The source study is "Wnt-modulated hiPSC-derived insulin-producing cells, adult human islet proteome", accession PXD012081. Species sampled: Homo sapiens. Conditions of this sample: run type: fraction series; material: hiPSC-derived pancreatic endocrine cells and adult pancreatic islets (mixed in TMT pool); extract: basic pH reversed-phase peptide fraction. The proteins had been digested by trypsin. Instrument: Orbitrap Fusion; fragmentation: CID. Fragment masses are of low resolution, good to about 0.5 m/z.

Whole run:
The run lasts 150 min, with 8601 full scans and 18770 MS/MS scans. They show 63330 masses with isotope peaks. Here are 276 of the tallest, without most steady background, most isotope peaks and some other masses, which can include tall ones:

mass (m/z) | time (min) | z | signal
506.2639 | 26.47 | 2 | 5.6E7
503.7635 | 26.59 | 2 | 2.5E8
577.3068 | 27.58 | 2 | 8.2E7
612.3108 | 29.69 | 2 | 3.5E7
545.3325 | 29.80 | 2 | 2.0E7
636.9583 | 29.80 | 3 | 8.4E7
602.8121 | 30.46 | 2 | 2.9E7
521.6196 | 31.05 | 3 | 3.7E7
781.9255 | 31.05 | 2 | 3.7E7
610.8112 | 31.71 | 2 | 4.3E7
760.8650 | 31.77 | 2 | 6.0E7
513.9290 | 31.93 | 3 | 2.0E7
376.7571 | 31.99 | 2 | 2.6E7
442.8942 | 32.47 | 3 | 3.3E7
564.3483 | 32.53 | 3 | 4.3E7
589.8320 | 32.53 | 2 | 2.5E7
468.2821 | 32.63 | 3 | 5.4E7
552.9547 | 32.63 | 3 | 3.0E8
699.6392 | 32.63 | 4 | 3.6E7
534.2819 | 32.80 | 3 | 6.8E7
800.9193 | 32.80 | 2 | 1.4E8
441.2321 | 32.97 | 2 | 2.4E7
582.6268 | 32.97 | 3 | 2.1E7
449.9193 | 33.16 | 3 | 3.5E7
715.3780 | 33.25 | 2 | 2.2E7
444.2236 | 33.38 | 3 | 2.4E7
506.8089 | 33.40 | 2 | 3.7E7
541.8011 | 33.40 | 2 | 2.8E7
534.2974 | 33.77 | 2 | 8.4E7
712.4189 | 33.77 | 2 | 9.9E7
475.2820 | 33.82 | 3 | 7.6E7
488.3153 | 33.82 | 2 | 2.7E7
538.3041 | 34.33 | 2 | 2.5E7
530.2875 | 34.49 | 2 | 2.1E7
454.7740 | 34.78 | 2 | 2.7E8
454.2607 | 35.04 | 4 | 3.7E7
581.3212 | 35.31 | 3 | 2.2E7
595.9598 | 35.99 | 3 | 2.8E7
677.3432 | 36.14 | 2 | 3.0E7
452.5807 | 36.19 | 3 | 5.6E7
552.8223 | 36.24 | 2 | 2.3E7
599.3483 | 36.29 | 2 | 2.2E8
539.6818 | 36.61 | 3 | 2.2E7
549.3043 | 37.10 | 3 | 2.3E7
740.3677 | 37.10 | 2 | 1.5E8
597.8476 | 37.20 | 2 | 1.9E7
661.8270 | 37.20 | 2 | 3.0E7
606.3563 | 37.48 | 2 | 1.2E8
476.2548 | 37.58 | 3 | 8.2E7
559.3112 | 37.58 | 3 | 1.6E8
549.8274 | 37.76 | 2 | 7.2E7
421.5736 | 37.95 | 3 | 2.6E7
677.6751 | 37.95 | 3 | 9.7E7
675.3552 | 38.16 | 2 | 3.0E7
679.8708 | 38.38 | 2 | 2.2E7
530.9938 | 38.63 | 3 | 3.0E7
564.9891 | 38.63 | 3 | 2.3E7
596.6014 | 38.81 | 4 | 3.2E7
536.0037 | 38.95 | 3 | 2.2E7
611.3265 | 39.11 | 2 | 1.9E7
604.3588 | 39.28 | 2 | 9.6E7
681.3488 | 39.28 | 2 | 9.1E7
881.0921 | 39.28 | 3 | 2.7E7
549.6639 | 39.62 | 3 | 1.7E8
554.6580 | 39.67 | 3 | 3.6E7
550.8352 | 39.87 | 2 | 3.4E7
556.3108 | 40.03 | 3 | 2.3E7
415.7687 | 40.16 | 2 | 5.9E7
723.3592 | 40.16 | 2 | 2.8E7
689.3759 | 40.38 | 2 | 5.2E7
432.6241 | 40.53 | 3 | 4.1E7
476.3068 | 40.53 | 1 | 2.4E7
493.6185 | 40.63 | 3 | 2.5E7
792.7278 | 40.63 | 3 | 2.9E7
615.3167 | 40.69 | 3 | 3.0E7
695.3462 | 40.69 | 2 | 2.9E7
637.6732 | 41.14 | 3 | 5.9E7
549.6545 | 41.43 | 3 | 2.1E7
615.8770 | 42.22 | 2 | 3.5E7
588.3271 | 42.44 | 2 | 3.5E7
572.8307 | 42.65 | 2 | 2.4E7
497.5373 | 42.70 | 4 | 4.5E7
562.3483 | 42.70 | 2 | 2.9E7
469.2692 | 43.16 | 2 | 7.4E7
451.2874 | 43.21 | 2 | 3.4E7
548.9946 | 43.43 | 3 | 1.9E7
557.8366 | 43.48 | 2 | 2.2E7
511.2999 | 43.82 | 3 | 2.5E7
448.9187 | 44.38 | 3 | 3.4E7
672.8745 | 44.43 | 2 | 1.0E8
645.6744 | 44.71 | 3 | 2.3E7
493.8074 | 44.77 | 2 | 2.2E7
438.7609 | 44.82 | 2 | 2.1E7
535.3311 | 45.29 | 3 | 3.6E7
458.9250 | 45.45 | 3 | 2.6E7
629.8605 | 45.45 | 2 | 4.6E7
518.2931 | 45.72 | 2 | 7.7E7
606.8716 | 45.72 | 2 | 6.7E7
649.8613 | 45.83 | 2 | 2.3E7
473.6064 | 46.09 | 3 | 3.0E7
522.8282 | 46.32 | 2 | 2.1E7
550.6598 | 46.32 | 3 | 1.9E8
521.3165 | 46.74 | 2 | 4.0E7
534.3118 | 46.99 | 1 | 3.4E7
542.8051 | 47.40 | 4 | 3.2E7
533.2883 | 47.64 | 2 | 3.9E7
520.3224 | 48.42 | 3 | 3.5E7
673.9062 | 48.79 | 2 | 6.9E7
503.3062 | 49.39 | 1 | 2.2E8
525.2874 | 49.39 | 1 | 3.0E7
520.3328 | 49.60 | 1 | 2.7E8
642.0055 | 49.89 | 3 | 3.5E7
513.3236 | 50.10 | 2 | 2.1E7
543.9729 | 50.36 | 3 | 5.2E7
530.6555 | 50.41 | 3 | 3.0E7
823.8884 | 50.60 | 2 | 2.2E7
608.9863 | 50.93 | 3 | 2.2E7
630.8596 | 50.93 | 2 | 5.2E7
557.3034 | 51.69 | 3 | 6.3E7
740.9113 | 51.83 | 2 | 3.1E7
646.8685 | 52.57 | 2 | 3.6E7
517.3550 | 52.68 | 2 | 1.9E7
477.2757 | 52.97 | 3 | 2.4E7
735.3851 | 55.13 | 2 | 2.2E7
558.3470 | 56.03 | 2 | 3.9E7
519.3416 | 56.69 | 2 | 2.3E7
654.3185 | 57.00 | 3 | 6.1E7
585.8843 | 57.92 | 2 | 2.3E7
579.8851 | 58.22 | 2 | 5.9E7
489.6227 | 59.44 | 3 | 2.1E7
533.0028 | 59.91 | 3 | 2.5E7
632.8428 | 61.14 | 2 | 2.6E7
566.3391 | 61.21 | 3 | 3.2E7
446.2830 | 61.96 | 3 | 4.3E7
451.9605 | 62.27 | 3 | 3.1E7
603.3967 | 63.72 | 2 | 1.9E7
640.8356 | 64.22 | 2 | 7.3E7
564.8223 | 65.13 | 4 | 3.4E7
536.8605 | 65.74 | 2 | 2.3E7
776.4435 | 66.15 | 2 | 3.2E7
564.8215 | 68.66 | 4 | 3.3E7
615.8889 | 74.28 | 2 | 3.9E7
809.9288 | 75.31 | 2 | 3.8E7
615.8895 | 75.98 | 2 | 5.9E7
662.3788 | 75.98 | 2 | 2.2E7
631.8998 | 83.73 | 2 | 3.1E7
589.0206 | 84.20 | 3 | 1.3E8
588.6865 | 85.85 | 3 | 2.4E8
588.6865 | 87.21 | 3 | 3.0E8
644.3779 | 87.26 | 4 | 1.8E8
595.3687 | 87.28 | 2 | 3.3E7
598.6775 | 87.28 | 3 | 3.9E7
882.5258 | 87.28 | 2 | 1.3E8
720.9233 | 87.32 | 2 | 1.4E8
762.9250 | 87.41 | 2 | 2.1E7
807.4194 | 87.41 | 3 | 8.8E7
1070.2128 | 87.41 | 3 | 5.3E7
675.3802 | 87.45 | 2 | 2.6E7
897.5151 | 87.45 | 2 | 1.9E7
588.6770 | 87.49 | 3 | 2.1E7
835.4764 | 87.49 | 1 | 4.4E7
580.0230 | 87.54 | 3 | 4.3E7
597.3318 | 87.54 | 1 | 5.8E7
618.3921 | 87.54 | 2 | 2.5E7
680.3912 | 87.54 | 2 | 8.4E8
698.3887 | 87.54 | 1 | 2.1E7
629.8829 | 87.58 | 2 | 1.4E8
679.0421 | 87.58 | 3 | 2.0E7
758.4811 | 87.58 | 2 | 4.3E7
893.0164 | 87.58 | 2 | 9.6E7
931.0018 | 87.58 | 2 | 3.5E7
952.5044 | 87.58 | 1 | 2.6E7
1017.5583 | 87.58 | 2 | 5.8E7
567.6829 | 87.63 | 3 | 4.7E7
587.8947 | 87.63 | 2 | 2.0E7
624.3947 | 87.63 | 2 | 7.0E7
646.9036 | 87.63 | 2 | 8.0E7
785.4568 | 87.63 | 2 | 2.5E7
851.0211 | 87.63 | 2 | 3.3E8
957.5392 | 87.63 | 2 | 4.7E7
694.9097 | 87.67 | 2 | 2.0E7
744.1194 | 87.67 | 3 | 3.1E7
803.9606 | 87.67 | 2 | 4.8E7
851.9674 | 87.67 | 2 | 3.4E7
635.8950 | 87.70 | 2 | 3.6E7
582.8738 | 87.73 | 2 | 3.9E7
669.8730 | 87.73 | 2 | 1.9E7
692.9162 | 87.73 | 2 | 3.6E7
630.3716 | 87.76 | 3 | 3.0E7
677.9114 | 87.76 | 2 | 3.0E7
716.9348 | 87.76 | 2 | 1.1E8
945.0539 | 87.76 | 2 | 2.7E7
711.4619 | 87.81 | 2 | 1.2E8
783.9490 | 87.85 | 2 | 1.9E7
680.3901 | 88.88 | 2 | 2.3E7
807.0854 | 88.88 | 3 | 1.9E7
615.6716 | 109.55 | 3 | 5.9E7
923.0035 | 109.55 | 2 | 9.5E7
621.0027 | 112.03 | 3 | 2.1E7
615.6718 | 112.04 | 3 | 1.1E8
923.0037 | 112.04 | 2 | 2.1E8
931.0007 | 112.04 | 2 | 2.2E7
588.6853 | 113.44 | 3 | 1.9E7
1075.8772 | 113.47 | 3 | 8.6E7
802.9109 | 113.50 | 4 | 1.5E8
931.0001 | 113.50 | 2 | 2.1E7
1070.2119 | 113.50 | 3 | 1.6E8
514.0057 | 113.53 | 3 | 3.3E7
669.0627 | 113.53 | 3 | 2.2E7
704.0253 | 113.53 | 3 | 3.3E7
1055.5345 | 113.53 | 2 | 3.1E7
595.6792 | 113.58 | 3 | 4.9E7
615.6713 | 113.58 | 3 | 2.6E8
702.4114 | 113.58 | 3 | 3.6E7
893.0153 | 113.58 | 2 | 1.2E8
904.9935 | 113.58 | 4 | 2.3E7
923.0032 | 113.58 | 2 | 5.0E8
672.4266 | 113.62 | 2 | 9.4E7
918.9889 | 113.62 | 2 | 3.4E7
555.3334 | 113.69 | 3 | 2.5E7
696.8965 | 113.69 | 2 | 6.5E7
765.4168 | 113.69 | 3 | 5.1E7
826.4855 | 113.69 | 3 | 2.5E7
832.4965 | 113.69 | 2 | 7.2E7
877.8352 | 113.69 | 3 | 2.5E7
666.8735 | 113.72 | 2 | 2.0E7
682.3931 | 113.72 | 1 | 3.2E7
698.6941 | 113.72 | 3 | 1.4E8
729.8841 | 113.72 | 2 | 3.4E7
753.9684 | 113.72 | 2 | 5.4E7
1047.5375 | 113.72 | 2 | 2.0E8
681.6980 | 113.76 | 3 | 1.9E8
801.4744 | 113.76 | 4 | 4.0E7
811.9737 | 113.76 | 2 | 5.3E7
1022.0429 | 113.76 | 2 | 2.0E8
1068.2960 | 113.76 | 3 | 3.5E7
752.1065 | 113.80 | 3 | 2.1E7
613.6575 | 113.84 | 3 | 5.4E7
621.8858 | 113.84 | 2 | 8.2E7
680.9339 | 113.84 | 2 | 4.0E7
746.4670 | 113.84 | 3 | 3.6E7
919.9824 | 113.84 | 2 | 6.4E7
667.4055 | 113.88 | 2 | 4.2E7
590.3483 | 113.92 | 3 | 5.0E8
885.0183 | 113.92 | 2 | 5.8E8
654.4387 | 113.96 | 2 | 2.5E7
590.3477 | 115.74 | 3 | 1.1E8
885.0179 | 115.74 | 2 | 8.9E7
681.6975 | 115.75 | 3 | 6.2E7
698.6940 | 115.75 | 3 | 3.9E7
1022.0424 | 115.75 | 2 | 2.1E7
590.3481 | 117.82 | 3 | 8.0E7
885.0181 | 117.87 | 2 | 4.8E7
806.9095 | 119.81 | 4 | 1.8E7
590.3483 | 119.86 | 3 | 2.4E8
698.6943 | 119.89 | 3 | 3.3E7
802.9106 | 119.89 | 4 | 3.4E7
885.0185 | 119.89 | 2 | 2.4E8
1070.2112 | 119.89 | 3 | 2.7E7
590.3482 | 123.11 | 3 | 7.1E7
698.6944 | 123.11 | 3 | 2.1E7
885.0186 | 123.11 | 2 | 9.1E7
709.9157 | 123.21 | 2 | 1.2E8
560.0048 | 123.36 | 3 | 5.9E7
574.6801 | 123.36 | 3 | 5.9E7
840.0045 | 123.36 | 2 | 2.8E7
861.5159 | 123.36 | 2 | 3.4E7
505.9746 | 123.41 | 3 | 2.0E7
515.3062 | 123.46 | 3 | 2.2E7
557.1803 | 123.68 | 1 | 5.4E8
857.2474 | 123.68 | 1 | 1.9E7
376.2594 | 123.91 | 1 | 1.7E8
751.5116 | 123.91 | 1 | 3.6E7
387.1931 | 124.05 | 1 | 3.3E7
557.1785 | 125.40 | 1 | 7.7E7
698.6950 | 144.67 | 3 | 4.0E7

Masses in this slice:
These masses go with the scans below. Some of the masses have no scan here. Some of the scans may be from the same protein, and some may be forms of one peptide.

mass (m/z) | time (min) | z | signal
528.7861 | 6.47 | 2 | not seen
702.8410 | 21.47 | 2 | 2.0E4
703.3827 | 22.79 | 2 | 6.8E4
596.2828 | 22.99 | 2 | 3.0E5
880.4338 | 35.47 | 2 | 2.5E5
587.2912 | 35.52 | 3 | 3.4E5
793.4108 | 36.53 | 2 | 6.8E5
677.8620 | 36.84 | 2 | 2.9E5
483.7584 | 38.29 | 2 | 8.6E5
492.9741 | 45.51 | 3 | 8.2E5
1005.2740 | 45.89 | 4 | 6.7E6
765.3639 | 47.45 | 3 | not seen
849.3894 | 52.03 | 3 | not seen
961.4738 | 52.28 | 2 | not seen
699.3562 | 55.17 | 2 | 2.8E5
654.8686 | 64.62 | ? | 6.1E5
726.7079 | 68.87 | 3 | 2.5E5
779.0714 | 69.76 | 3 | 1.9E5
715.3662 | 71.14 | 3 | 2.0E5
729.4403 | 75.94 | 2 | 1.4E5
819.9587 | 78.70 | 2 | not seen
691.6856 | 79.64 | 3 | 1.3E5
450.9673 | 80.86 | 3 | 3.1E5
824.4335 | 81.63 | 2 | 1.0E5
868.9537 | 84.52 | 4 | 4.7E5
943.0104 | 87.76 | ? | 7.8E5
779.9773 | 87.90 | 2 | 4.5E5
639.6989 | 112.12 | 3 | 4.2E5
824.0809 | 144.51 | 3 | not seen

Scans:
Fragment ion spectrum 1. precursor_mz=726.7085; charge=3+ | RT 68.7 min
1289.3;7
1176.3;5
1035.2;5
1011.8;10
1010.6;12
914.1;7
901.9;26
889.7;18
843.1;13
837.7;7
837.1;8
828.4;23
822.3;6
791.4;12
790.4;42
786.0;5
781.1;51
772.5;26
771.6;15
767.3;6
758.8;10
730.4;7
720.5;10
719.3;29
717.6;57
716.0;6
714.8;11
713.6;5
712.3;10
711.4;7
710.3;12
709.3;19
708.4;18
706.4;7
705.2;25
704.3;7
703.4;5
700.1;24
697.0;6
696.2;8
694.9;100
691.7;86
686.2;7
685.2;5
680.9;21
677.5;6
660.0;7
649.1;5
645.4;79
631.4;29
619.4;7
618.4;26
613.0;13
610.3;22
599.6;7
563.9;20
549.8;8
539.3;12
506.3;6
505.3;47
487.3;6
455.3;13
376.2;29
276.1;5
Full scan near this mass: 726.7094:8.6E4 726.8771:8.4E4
Peak labels:
y1 +K[TMT6plex] 376.2
y2 +E 505.3
y3 +L 618.4
y4 +T 719.3
y5 +A 790.4
y10^2 700.1
b5^2 455.3
b7^2 +GC[Carbamidomethyl] 563.9
b8^2 +Y 645.4
b9^2 +V 694.9
b10^2 +A 730.4
b11^2 +T 781.1
b13^2 +LE 901.9
y2-18 487.3
b12-18^2 828.4
y5-18 or b11-17^2 772.5
y2 13C 506.3
y3 13C 619.4
y4 13C 720.5
y5 13C 791.4
Ranking:
1. [TMT6plex]-RAYC[Carbamidomethyl]EGC[Carbamidomethyl]YVATLEK[TMT6plex] (confident)

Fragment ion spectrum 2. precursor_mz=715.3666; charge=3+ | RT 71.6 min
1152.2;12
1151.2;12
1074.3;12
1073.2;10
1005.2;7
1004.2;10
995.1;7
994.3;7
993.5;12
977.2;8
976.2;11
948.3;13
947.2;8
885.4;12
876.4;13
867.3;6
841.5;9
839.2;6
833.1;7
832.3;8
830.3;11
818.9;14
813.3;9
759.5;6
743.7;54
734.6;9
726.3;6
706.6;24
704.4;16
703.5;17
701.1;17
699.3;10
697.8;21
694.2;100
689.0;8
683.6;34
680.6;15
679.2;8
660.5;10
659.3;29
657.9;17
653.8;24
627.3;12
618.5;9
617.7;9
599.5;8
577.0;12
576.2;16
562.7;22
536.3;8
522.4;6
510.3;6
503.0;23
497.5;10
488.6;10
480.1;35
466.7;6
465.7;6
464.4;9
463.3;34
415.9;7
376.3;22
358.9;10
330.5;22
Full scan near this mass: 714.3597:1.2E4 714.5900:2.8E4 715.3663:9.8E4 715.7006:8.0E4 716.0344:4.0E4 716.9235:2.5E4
Peak labels:
y1 +K[TMT6plex] 376.3
y2 +S 463.3
y4 +PV 659.3
y5^2 +G 358.9
y6 +N 830.3
y6^2 415.9
y7 +Y 993.5
y7^2 497.5
y9^2 +GF 599.5
b7^2 503.0
b8^2 +F 576.2
b9^2 +Y 657.9
b11^2 +NG 743.7
b11-18^2 734.6
b13^2 or y13-18^2 841.5
y2 13C 464.4
y4 13C 660.5
Ranking:
1. [TMT6plex]-QSVC[Carbamidomethyl]DQGFYNGPVSK[TMT6plex] (confident)

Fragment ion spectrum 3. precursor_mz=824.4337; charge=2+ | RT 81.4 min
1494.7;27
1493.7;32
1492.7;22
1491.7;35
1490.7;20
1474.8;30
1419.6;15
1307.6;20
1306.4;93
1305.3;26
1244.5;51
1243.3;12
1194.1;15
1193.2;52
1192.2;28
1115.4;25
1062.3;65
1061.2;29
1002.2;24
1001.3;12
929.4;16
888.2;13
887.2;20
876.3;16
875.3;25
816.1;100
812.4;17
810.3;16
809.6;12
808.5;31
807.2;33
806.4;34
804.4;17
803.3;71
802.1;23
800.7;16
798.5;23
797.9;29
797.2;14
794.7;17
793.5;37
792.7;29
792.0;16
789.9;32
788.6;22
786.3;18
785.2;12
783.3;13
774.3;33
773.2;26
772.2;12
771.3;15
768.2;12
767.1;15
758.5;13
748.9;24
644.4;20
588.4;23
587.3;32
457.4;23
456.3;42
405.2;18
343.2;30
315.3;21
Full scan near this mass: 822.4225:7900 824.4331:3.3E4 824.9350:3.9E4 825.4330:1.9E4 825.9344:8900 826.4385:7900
Peak labels:
y3 +TER 405.2
y7 875.3
y9 +GE 1061.2
y10 +M 1192.2
y11 +L 1305.3
b1 +[TMT6plex]-L 343.2
b2 +L 456.3
b3 +M 587.3
b5 +GE 773.2
b6 +N 887.2
b7 +N 1001.3
b9 +LE 1243.3
b4 or y11-18^2 644.4
precursor-17^2 816.1
y7 13C 876.3
b6 13C 888.2
Ranking:
1. [TMT6plex]-LLMGENNLETER (confident)

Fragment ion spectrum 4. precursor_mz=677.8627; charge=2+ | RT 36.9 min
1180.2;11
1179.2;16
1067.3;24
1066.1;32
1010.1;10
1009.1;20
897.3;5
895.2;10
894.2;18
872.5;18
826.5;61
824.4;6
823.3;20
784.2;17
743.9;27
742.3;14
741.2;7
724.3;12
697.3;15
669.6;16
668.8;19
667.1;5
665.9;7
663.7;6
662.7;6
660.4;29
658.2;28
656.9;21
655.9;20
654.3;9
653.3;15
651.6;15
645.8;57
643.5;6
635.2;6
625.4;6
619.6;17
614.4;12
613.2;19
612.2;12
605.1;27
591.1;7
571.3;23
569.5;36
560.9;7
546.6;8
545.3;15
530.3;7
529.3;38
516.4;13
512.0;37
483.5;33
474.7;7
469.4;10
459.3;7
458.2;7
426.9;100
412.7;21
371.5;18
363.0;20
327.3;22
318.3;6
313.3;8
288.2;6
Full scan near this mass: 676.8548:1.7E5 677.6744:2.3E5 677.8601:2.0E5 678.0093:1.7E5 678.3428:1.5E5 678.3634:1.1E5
Peak labels:
y5 529.3
y7 +PA 697.3
y8 +S 784.2
b3 +[TMT6plex]-QNV 571.3
b4 +S 658.2
b6 +PA 826.5
precursor-18^2 668.8
y5 13C 530.3
Ranking:
1. [TMT6plex]-QNVSPAPEGQV (probable)

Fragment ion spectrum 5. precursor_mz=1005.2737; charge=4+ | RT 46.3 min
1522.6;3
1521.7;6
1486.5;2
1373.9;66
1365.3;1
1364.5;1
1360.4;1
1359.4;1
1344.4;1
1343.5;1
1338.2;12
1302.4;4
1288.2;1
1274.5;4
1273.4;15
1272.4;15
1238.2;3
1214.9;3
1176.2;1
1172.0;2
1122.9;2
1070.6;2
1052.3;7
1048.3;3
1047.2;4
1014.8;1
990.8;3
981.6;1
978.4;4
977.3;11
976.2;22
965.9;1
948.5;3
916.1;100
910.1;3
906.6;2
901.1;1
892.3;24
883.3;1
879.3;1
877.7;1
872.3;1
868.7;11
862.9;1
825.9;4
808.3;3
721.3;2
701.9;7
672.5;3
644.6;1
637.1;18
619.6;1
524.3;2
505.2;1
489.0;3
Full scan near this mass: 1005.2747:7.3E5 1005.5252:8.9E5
Peak labels:
y5 808.3
y7 +PA 976.2
y8 +A 1047.2
y10 +PQ 1272.4
y10^2 637.1
b18^2 1238.2
b19^3 +Q 868.7
b20^2 +A 1338.2
b21^3 +A 916.1
b20^3 or b11-18^2 892.3
y7 13C 977.3
y8 13C 1048.3
y10 13C 1273.4
Ranking:
1. [TMT6plex]-AGETPSEEK[TMT6plex]K[TMT6plex]GEGDAATEQAAPQAPASSEEK[TMT6plex] with an M+1 precursor (likely)
2. [TMT6plex]-AGETPSEEK[TMT6plex]K[TMT6plex]GEGDAATEQ[Deamidated]AAPQAPASSEEK[TMT6plex] (unlikely)
Either deamidation, or the instrument picked a heavier isotope.

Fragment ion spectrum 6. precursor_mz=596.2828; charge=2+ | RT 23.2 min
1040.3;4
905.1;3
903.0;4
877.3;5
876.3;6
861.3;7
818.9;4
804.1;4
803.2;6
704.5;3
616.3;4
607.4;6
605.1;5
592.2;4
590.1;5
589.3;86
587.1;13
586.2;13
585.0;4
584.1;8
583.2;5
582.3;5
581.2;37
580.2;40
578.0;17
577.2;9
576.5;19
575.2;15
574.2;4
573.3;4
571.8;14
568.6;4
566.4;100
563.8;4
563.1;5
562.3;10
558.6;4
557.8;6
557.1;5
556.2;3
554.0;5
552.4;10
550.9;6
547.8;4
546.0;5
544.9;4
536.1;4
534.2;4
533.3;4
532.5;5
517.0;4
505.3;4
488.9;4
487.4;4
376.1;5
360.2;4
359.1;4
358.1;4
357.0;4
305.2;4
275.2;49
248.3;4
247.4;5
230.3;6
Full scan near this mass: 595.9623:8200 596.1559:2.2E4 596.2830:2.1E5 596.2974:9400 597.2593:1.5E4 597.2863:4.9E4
Peak labels: no assignments
Ranking: unassigned

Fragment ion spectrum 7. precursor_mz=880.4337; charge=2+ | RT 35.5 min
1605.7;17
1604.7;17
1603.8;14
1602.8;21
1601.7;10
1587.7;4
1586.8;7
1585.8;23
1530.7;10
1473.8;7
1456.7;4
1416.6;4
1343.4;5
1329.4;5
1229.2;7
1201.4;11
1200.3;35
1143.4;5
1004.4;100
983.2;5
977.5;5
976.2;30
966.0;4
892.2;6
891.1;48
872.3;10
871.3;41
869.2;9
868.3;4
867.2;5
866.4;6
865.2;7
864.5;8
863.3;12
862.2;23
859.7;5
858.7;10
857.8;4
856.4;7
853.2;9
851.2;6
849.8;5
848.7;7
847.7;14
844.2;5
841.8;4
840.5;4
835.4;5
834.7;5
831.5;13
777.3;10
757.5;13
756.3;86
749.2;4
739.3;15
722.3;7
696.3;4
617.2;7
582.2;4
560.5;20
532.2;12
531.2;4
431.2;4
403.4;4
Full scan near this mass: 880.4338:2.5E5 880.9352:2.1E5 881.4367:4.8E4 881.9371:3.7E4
Peak labels:
y4 531.2
y6 +PQ 756.3
y7 +I 869.2
y9 +C[Carbamidomethyl]N 1143.4
y10 +G 1200.3
y11 +E 1329.4
y12 +S 1416.6
b3 +[TMT6plex]-GGS 431.2
b4 +E 560.5
b5 +G 617.2
b6 +C[Carbamidomethyl] 777.3
b7 +N 891.1
b8 +I 1004.4
b11 +PQN 1343.4
b12 +I 1456.7
b13 +E 1585.8
y6-17 739.3
a4 532.2
a6 749.2
precursor-18^2 871.3
y6 13C 757.5
b7 13C 892.2
y10 13C 1201.4
b13 13C 1586.8
Ranking:
1. [TMT6plex]-GGSEGC[Carbamidomethyl]NIPQNIER (confident)

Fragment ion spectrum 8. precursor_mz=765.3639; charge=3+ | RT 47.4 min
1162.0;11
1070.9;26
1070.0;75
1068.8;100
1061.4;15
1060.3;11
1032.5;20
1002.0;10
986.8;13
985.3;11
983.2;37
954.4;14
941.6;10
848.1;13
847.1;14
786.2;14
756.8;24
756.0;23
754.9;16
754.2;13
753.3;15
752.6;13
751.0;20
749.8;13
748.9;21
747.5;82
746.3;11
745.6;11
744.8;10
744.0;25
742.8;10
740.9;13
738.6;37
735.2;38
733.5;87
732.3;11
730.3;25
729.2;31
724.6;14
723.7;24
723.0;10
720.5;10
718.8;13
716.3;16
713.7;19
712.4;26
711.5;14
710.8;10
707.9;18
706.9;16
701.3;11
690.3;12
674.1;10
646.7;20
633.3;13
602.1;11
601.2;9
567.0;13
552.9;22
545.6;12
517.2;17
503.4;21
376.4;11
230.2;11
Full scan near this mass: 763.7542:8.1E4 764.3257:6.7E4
Peak labels:
y6 786.2
b6^2 567.0
b8^2 +C[Carbamidomethyl]S 690.3
b9^2 +E 754.9
a3 745.6
Ranking:
1. [TMT6plex]-GEK[TMT6plex]PYVC[Carbamidomethyl]SEC[Carbamidomethyl]GSC[Carbamidomethyl]FR (likely)

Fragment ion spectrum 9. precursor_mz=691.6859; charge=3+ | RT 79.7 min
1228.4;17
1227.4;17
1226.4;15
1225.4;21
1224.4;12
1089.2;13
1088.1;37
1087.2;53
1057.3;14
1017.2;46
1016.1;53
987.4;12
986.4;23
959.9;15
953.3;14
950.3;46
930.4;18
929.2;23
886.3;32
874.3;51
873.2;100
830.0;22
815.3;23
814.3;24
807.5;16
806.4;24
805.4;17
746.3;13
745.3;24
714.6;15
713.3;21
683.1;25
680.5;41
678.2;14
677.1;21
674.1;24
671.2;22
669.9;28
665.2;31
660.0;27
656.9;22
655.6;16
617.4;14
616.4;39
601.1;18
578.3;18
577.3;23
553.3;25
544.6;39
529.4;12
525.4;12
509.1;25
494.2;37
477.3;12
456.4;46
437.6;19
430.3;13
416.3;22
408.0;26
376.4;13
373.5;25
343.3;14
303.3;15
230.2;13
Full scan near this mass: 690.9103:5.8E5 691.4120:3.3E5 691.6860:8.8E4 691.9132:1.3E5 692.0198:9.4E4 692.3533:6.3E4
Peak labels:
y2 +QR 303.3
y3 +L 416.3
y4 +H 553.3
y5 +C[Carbamidomethyl] 713.3
y6 +T 814.3
y7 +D 929.2
y8 +S 1016.1
y8^2 509.1
y9 +A 1087.2
y9^2 544.6
y10^2 +I 601.1
y11^2 +Q 665.2
b1 +[TMT6plex]-I 343.3
b2 +L 456.4
b3 +C[Carbamidomethyl] 616.4
b4 +E 745.3
b5 +Q 873.2
b6 +I 986.4
b7 +A 1057.3
b7^2 529.4
b10^2 +SDT 680.5
b13^2 +C[Carbamidomethyl]HL 886.3
b14^2 +Q 950.3
b3 13C 617.4
b4 13C 746.3
b5 13C 874.3
b6 13C 987.4
y9 13C 1088.1
Ranking:
1. [TMT6plex]-ILC[Carbamidomethyl]EQIASDTC[Carbamidomethyl]HLQR (confident)

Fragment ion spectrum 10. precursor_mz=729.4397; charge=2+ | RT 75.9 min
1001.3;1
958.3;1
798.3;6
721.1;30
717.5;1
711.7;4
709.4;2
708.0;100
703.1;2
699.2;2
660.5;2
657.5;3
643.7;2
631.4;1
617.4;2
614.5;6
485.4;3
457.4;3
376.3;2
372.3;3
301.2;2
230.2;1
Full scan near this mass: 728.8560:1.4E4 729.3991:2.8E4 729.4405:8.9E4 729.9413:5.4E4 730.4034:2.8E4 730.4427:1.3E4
Peak labels:
y1 +K[TMT6plex] 376.3
b2 +[TMT6plex]-LN 457.4
Ranking:
1. [TMT6plex]-LNITQEGPK[TMT6plex] (possible)

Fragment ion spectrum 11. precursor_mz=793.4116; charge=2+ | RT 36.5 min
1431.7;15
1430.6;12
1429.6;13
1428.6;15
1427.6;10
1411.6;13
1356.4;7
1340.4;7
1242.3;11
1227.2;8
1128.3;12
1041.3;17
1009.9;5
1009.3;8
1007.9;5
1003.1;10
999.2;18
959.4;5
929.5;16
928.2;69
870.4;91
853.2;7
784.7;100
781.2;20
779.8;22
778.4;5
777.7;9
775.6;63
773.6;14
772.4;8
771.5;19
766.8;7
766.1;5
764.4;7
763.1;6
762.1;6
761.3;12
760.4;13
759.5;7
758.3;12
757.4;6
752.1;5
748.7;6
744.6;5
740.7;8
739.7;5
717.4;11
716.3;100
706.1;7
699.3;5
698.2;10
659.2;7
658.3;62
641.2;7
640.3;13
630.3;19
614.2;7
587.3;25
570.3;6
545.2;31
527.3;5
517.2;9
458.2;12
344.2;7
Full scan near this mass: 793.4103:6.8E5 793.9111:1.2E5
Peak labels:
y5 587.3
y6 +E 716.3
y8 +PD 928.2
y9 +L 1041.3
y10 +S 1128.3
y11 +N 1242.3
b1 +[TMT6plex]-N 344.2
b2 +N 458.2
b3 +S 545.2
b4 +L 658.3
b6 +PD 870.4
b7 +E 999.2
b9 +NN 1227.2
b10 +I 1340.4
b11 +A 1411.6
y5-17 570.3
y6-18 698.2
b3-18 527.3
b4-18 640.3
b6-17 853.2
a3 517.2
a4 630.3
precursor-18^2 784.7
b4 13C 659.2
y6 13C 717.4
Ranking:
1. [TMT6plex]-NNSLPDENNIAR (confident)

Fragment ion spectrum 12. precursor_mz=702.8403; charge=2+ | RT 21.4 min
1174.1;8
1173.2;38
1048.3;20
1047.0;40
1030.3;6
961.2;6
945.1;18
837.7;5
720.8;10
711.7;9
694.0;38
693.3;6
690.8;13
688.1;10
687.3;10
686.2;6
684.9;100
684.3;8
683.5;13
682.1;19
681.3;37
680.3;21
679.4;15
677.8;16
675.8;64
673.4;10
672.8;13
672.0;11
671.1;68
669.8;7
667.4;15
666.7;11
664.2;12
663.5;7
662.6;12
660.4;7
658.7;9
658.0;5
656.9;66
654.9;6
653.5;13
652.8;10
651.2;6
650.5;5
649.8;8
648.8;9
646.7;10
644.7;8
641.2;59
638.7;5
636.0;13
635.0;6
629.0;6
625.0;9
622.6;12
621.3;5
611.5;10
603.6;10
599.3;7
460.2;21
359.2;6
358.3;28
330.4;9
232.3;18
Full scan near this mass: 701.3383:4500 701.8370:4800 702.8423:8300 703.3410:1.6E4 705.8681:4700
Peak labels:
y2 +GR 232.3
y4 +LD 460.2
y10 1047.0
b1 +[TMT6plex]-Q 358.3
b9 1173.2
y10-17 1030.3
a1 330.4
precursor-18^2 694.0
b1 13C 359.2
b9 13C 1174.1
Ranking:
1. [TMT6plex]-QPGC[Carbamidomethyl]TGDLDGR (probable)

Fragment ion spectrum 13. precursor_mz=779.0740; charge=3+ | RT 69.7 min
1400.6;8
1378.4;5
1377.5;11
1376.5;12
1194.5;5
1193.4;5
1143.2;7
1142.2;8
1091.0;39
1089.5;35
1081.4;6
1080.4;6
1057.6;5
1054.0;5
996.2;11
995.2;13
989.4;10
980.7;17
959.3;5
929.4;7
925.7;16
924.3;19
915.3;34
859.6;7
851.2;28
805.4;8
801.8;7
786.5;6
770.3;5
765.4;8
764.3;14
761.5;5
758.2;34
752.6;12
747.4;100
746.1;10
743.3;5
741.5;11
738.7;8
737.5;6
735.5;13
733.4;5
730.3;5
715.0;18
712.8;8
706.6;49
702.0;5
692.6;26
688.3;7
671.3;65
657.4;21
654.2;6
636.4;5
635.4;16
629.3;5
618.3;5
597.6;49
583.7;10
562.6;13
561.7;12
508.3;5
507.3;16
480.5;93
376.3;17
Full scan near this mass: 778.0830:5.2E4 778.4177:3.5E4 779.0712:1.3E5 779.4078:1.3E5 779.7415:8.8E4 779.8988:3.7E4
Peak labels:
y1 +K[TMT6plex] 376.3
y2 +M 507.3
y3 +Q 635.4
y4 +E 764.3
y5 +C[Carbamidomethyl] 924.3
y9 1376.5
y12^2 +K[TMT6plex]QD 989.4
b4 959.3
b4^2 480.5
b5^2 +Y 561.7
b6^2 +A 597.6
b7^2 +F 671.3
b8^2 +A 706.6
b9^2 +C[Carbamidomethyl] 786.5
b10^2 +E 851.2
b11^2 +Q 915.3
y3-17 618.3
y4-17 747.4
b12^2 or y12-17^2 980.7
y2 13C 508.3
y3 13C 636.4
y4 13C 765.4
y9 13C 1377.5
Ranking:
1. [TMT6plex]-EK[TMT6plex]QDYAFAC[Carbamidomethyl]EQMK[TMT6plex] (confident)

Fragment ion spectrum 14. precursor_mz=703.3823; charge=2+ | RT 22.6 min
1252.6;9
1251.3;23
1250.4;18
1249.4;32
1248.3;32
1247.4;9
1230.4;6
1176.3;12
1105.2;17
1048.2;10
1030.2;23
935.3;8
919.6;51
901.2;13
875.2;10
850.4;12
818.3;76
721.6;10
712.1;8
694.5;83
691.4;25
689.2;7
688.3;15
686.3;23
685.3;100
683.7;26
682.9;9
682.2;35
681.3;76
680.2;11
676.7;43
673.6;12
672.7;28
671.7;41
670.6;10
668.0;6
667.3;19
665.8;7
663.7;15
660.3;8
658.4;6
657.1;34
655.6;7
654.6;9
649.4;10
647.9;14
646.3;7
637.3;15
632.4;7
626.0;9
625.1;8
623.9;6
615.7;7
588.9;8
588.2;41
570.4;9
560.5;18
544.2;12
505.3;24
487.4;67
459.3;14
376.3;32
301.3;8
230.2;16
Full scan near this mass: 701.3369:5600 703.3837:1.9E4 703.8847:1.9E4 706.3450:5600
Peak labels:
y1 +K[TMT6plex] 376.3
y2 +E 505.3
y4 +SE 721.6
y5 +P 818.3
y6 +T 919.6
b1 +[TMT6plex]-A 301.3
b3 +GE 487.4
b4 +T 588.2
b5 +P 685.3
b4-18 570.4
b5-18 667.3
a3 459.3
precursor-18^2 694.5
b5 13C 686.3
Ranking:
1. [TMT6plex]-AGETPSEEK[TMT6plex] (confident)

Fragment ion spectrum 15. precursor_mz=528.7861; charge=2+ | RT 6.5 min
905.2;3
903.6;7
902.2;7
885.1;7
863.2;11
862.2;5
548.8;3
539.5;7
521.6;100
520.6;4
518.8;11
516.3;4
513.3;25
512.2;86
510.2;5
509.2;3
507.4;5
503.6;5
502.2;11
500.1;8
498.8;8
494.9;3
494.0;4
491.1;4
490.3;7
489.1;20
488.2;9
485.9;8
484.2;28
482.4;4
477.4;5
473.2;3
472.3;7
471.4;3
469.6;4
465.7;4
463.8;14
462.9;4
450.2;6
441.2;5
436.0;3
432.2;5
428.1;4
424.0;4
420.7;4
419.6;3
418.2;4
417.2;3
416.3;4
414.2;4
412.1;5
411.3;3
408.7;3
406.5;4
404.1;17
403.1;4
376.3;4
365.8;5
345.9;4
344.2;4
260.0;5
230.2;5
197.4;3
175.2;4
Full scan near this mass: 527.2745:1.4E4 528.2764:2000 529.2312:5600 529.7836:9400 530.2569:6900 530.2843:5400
Peak labels: no assignments
Ranking: unassigned

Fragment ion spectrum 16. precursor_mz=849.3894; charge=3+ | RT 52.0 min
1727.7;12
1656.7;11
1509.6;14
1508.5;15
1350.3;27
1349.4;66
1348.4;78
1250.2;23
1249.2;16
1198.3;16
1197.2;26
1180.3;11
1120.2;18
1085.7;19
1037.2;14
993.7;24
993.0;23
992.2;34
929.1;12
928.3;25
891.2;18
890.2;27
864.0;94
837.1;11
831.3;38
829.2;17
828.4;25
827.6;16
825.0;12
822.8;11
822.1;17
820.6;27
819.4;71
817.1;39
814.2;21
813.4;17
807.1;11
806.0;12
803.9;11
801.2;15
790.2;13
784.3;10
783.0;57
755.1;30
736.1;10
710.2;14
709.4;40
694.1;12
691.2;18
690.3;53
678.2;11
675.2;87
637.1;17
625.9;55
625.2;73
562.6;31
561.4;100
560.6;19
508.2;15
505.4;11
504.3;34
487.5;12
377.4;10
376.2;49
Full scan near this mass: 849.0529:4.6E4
Peak labels:
y1 +K[TMT6plex] 376.2
y2 +Q 504.3
y3 +G 561.4
y4 +E 690.3
y5 +E 819.4
y6 +A 890.2
y7 +F 1037.2
b3 +[TMT6plex]-C[Carbamidomethyl]C[Carbamidomethyl]Q 678.2
b6 +GQE 992.2
b7 +Q 1120.2
b8 +E 1249.2
b8^2 625.2
b9 +V 1348.4
b9^2 675.2
b10 +C[Carbamidomethyl] 1508.5
b10^2 755.1
b11^2 +F 828.4
b12^2 +A 864.0
b13^2 +E 928.3
b16^2 +EGQ 1085.7
y5-18 801.2
y1 13C 377.4
y2 13C 505.4
y4 13C 691.2
y6 13C 891.2
b9 13C 1349.4
b10 13C 1509.6
Ranking:
1. [TMT6plex]-C[Carbamidomethyl]C[Carbamidomethyl]QGQEQEVC[Carbamidomethyl]FAEEGQK[TMT6plex] with an M+1 precursor (confident)

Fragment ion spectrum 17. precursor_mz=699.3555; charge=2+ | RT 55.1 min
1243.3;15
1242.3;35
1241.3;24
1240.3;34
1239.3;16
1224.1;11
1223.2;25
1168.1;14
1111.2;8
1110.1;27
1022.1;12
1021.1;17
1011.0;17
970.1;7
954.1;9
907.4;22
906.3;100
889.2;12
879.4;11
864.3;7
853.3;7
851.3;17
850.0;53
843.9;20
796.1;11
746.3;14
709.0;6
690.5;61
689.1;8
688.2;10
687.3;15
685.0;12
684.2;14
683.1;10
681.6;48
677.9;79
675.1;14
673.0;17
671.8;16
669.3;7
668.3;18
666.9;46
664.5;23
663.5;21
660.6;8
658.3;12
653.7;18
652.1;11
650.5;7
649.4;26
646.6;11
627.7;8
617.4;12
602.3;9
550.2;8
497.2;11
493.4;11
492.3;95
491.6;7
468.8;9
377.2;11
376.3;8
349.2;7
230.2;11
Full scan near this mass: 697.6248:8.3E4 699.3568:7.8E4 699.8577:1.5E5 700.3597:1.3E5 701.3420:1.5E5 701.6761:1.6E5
Peak labels:
y6 602.3
y8 +GS 746.3
y9 +C[Carbamidomethyl] 906.3
y10 +D 1021.1
b3 +[TMT6plex]-FDC[Carbamidomethyl] 652.1
b4 +G 709.0
b5 +S 796.1
b6 +G 853.3
b7 +T 954.1
b8 +G 1011.0
b9 +V 1110.1
b10 +L 1223.2
precursor-18^2 690.5
y9 13C 907.4
y10 13C 1022.1
b9 13C 1111.2
b10 13C 1224.1
Ranking:
1. [TMT6plex]-FDC[Carbamidomethyl]GSGTGVLR (confident)

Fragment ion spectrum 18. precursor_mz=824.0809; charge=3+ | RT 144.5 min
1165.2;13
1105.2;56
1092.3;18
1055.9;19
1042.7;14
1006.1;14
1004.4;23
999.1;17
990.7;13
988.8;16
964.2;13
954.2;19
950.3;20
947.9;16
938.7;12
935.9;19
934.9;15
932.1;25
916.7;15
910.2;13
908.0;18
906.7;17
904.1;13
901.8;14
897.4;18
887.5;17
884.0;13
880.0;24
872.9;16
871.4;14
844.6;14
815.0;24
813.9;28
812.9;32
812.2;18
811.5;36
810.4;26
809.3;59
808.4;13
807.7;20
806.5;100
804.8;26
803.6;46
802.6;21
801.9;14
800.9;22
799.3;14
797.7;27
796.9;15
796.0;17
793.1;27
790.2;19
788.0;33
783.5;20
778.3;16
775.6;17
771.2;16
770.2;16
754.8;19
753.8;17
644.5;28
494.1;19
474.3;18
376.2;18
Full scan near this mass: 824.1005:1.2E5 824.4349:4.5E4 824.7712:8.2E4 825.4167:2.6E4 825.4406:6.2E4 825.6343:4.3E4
Peak labels: no assignments
Ranking: no reliable match

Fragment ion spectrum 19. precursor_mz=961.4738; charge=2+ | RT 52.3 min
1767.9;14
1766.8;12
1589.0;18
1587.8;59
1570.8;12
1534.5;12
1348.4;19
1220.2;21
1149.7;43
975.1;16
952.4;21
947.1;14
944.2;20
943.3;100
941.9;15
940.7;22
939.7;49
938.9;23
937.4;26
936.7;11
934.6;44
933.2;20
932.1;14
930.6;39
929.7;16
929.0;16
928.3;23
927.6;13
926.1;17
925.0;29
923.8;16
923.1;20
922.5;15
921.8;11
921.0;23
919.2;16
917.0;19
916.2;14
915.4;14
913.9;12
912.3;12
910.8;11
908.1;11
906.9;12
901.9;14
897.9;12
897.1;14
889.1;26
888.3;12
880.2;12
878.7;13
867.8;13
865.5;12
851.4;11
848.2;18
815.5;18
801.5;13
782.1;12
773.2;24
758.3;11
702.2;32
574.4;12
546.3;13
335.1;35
Peak labels:
y2 +C[Carbamidomethyl]R 335.1
y8 947.1
y10 +TT 1149.7
y12 +QA 1348.4
y13 +W 1534.5
b3 +[TMT6plex]-SAW 574.4
b4 +Q 702.2
b5 +A 773.2
b13 1587.8
precursor-18^2 952.4
Ranking:
1. [TMT6plex]-SAWQATTQQAGLDC[Carbamidomethyl]R (probable)

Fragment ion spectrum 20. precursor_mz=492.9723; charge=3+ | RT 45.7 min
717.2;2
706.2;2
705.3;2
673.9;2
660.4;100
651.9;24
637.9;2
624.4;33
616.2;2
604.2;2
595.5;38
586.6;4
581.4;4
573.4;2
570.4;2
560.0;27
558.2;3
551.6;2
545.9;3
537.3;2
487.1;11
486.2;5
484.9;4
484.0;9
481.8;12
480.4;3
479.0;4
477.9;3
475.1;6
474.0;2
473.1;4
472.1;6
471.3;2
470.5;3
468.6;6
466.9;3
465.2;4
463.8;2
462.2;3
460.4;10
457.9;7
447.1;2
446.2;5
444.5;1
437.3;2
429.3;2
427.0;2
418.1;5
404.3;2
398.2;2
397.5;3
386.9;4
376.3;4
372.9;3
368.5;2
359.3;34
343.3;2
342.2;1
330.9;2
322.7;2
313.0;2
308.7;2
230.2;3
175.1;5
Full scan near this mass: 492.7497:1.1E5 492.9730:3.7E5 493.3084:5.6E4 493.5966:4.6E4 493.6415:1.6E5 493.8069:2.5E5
Peak labels:
y1 +R 175.1
y3 +AL 359.3
y5 +AQ 558.2
y6 +F 705.3
b4^2 460.4
b6^2 +AQ 560.0
b7^2 +A 595.5
b8^2 +L 651.9
Ranking:
1. [TMT6plex]-GK[TMT6plex]QFAQALR (confident)

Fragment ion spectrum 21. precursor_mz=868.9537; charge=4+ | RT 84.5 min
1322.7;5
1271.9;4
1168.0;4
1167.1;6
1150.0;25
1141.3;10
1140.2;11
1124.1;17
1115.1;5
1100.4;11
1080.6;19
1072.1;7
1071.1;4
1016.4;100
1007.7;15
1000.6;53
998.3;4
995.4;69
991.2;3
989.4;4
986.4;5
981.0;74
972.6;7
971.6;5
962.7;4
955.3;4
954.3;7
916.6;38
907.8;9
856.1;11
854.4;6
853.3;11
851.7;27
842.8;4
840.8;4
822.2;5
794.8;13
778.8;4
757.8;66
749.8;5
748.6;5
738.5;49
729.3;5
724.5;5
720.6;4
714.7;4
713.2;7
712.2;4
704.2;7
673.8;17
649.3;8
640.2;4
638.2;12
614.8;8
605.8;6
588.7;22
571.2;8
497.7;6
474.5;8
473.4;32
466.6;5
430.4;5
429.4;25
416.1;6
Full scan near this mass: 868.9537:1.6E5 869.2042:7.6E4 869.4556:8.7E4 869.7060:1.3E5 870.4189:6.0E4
Peak labels:
y2 +PK[TMT6plex] 473.4
y6^2 588.7
y7^2 +V 638.2
y8^2 +A 673.8
y10^2 +IE 794.8
y11^2 +N 851.7
y13^2 +EE 981.0
y14^2 +A 1016.4
y15^2 +Q 1080.6
y16^2 +S 1124.1
y17^2 +S 1167.1
b2 +[TMT6plex]-AQ 429.4
b5 +PPT 724.5
b6 +E 853.3
b13^2 757.8
b19^2 1100.4
b20^2 +V 1150.0
b2 13C 430.4
y2 13C 474.5
b6 13C 854.4
Ranking:
1. [TMT6plex]-AQPPTETGESSQAEENIEAVDETK[TMT6plex]PK[TMT6plex] (confident)

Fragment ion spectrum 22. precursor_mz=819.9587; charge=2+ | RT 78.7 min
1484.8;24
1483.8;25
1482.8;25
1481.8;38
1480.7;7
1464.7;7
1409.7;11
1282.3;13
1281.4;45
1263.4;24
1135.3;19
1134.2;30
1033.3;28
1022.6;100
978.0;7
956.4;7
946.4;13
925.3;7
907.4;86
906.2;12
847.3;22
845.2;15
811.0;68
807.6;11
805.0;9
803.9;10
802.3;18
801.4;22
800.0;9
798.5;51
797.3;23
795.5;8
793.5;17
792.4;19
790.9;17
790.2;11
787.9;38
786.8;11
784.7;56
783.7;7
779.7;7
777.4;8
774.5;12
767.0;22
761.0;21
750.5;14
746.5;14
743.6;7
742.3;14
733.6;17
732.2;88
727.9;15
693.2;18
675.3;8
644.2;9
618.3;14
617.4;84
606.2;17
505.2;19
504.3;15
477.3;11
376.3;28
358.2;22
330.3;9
Peak labels:
y1 +K[TMT6plex] 376.3
y2 +Q 504.3
y3 +L 617.4
y4 +D 732.2
y5 +D 847.3
y6 +V 946.4
y7 +S 1033.3
y8 +T 1134.2
y9 +F 1281.4
b2 +[TMT6plex]-QF 505.2
b3 +T 606.2
b4 +S 693.2
b5 +V 792.4
b6 +D 907.4
b7 +D 1022.6
b9 +LQ 1263.4
b4-18 675.3
a2 477.3
b1 or y1-18 358.2
precursor-18^2 811.0
y3 13C 618.3
y9 13C 1282.3
Ranking:
1. [TMT6plex]-QFTSVDDLQK[TMT6plex] (confident)

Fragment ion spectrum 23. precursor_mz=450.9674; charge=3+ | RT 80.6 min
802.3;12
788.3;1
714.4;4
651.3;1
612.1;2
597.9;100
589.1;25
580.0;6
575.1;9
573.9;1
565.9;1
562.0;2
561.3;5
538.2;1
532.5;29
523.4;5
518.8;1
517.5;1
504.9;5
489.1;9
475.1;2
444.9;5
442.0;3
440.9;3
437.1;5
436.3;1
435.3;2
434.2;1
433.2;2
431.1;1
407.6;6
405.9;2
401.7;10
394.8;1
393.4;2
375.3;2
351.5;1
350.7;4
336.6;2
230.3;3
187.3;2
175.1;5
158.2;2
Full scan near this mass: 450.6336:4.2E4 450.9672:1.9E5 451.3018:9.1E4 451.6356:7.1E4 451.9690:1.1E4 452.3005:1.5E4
Peak labels:
y1 +R 175.1
y6^2 504.9
b2^2 +[TMT6plex]-LK[TMT6plex] 350.7
b3^2 +L 407.6
b4^2 +Y 489.1
b5^2 +S 532.5
b6^2 +L 589.1
y1-17 158.2
b5-18^2 523.4
b6-18^2 580.0
Ranking:
1. [TMT6plex]-LK[TMT6plex]LYSLR (confident)

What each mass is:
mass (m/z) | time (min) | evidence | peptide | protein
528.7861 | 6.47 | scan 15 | no label | -
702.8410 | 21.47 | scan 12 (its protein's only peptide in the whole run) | [TMT6plex]-QPGC[Carbamidomethyl]TGDLDGR | DCAF5 (rests on one peptide)
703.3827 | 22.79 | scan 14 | [TMT6plex]-AGETPSEEK[TMT6plex] | GAP43
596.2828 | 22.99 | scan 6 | no label | -
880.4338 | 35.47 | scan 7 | [TMT6plex]-GGSEGC[Carbamidomethyl]NIPQNIER | HERC2
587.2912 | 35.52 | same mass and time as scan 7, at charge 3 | [TMT6plex]-GGSEGC[Carbamidomethyl]NIPQNIER | HERC2
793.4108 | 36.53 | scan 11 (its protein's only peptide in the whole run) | [TMT6plex]-NNSLPDENNIAR | EVI5 (rests on one peptide)
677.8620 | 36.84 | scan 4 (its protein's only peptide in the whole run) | [TMT6plex]-QNVSPAPEGQV | FHIP2B (rests on one peptide)
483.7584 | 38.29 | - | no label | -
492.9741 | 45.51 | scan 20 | [TMT6plex]-GK[TMT6plex]QFAQALR | PFKFB2
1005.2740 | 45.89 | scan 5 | [TMT6plex]-AGETPSEEK[TMT6plex]K[TMT6plex]GEGDAATEQAAPQAPASSEEK[TMT6plex] with an M+1 precursor (uncertain) | GAP43
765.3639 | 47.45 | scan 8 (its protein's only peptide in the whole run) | [TMT6plex]-GEK[TMT6plex]PYVC[Carbamidomethyl]SEC[Carbamidomethyl]GSC[Carbamidomethyl]FR (uncertain) | ZNF501, if the peptide is right (rests on one peptide)
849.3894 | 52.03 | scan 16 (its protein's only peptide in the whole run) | [TMT6plex]-C[Carbamidomethyl]C[Carbamidomethyl]QGQEQEVC[Carbamidomethyl]FAEEGQK[TMT6plex] with an M+1 precursor | AFP (rests on one peptide)
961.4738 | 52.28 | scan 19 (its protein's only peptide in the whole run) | [TMT6plex]-SAWQATTQQAGLDC[Carbamidomethyl]R | ZNF598 (rests on one peptide)
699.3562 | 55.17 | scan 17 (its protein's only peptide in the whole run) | [TMT6plex]-FDC[Carbamidomethyl]GSGTGVLR | EGFLAM (rests on one peptide)
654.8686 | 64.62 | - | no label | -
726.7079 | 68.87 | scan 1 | [TMT6plex]-RAYC[Carbamidomethyl]EGC[Carbamidomethyl]YVATLEK[TMT6plex] | TRIP6
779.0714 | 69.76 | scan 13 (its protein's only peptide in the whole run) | [TMT6plex]-EK[TMT6plex]QDYAFAC[Carbamidomethyl]EQMK[TMT6plex] | LENG8 (rests on one peptide)
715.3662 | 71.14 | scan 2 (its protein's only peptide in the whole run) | [TMT6plex]-QSVC[Carbamidomethyl]DQGFYNGPVSK[TMT6plex] | ELOVL6 (rests on one peptide)
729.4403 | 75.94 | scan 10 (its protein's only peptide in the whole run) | [TMT6plex]-LNITQEGPK[TMT6plex] (uncertain) | EOGT, if the peptide is right (rests on one peptide)
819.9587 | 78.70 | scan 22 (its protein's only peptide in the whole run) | [TMT6plex]-QFTSVDDLQK[TMT6plex] | ZNF521 (rests on one peptide)
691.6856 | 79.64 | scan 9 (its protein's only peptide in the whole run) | [TMT6plex]-ILC[Carbamidomethyl]EQIASDTC[Carbamidomethyl]HLQR | NLRP2 (rests on one peptide)
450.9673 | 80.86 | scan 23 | [TMT6plex]-LK[TMT6plex]LYSLR | DPP4
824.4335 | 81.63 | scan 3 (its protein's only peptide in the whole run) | [TMT6plex]-LLMGENNLETER | GCNT1 (rests on one peptide)
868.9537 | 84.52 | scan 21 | [TMT6plex]-AQPPTETGESSQAEENIEAVDETK[TMT6plex]PK[TMT6plex] | GAP43
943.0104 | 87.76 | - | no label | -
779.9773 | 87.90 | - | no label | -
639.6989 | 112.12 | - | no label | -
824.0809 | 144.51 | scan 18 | no label | -

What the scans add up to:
- Scans 5, 14 and 21: 3 peptides of Neuromodulin (GAP43, P17677). These scans cover residues 104-134 and 193-218 of its 238 residues.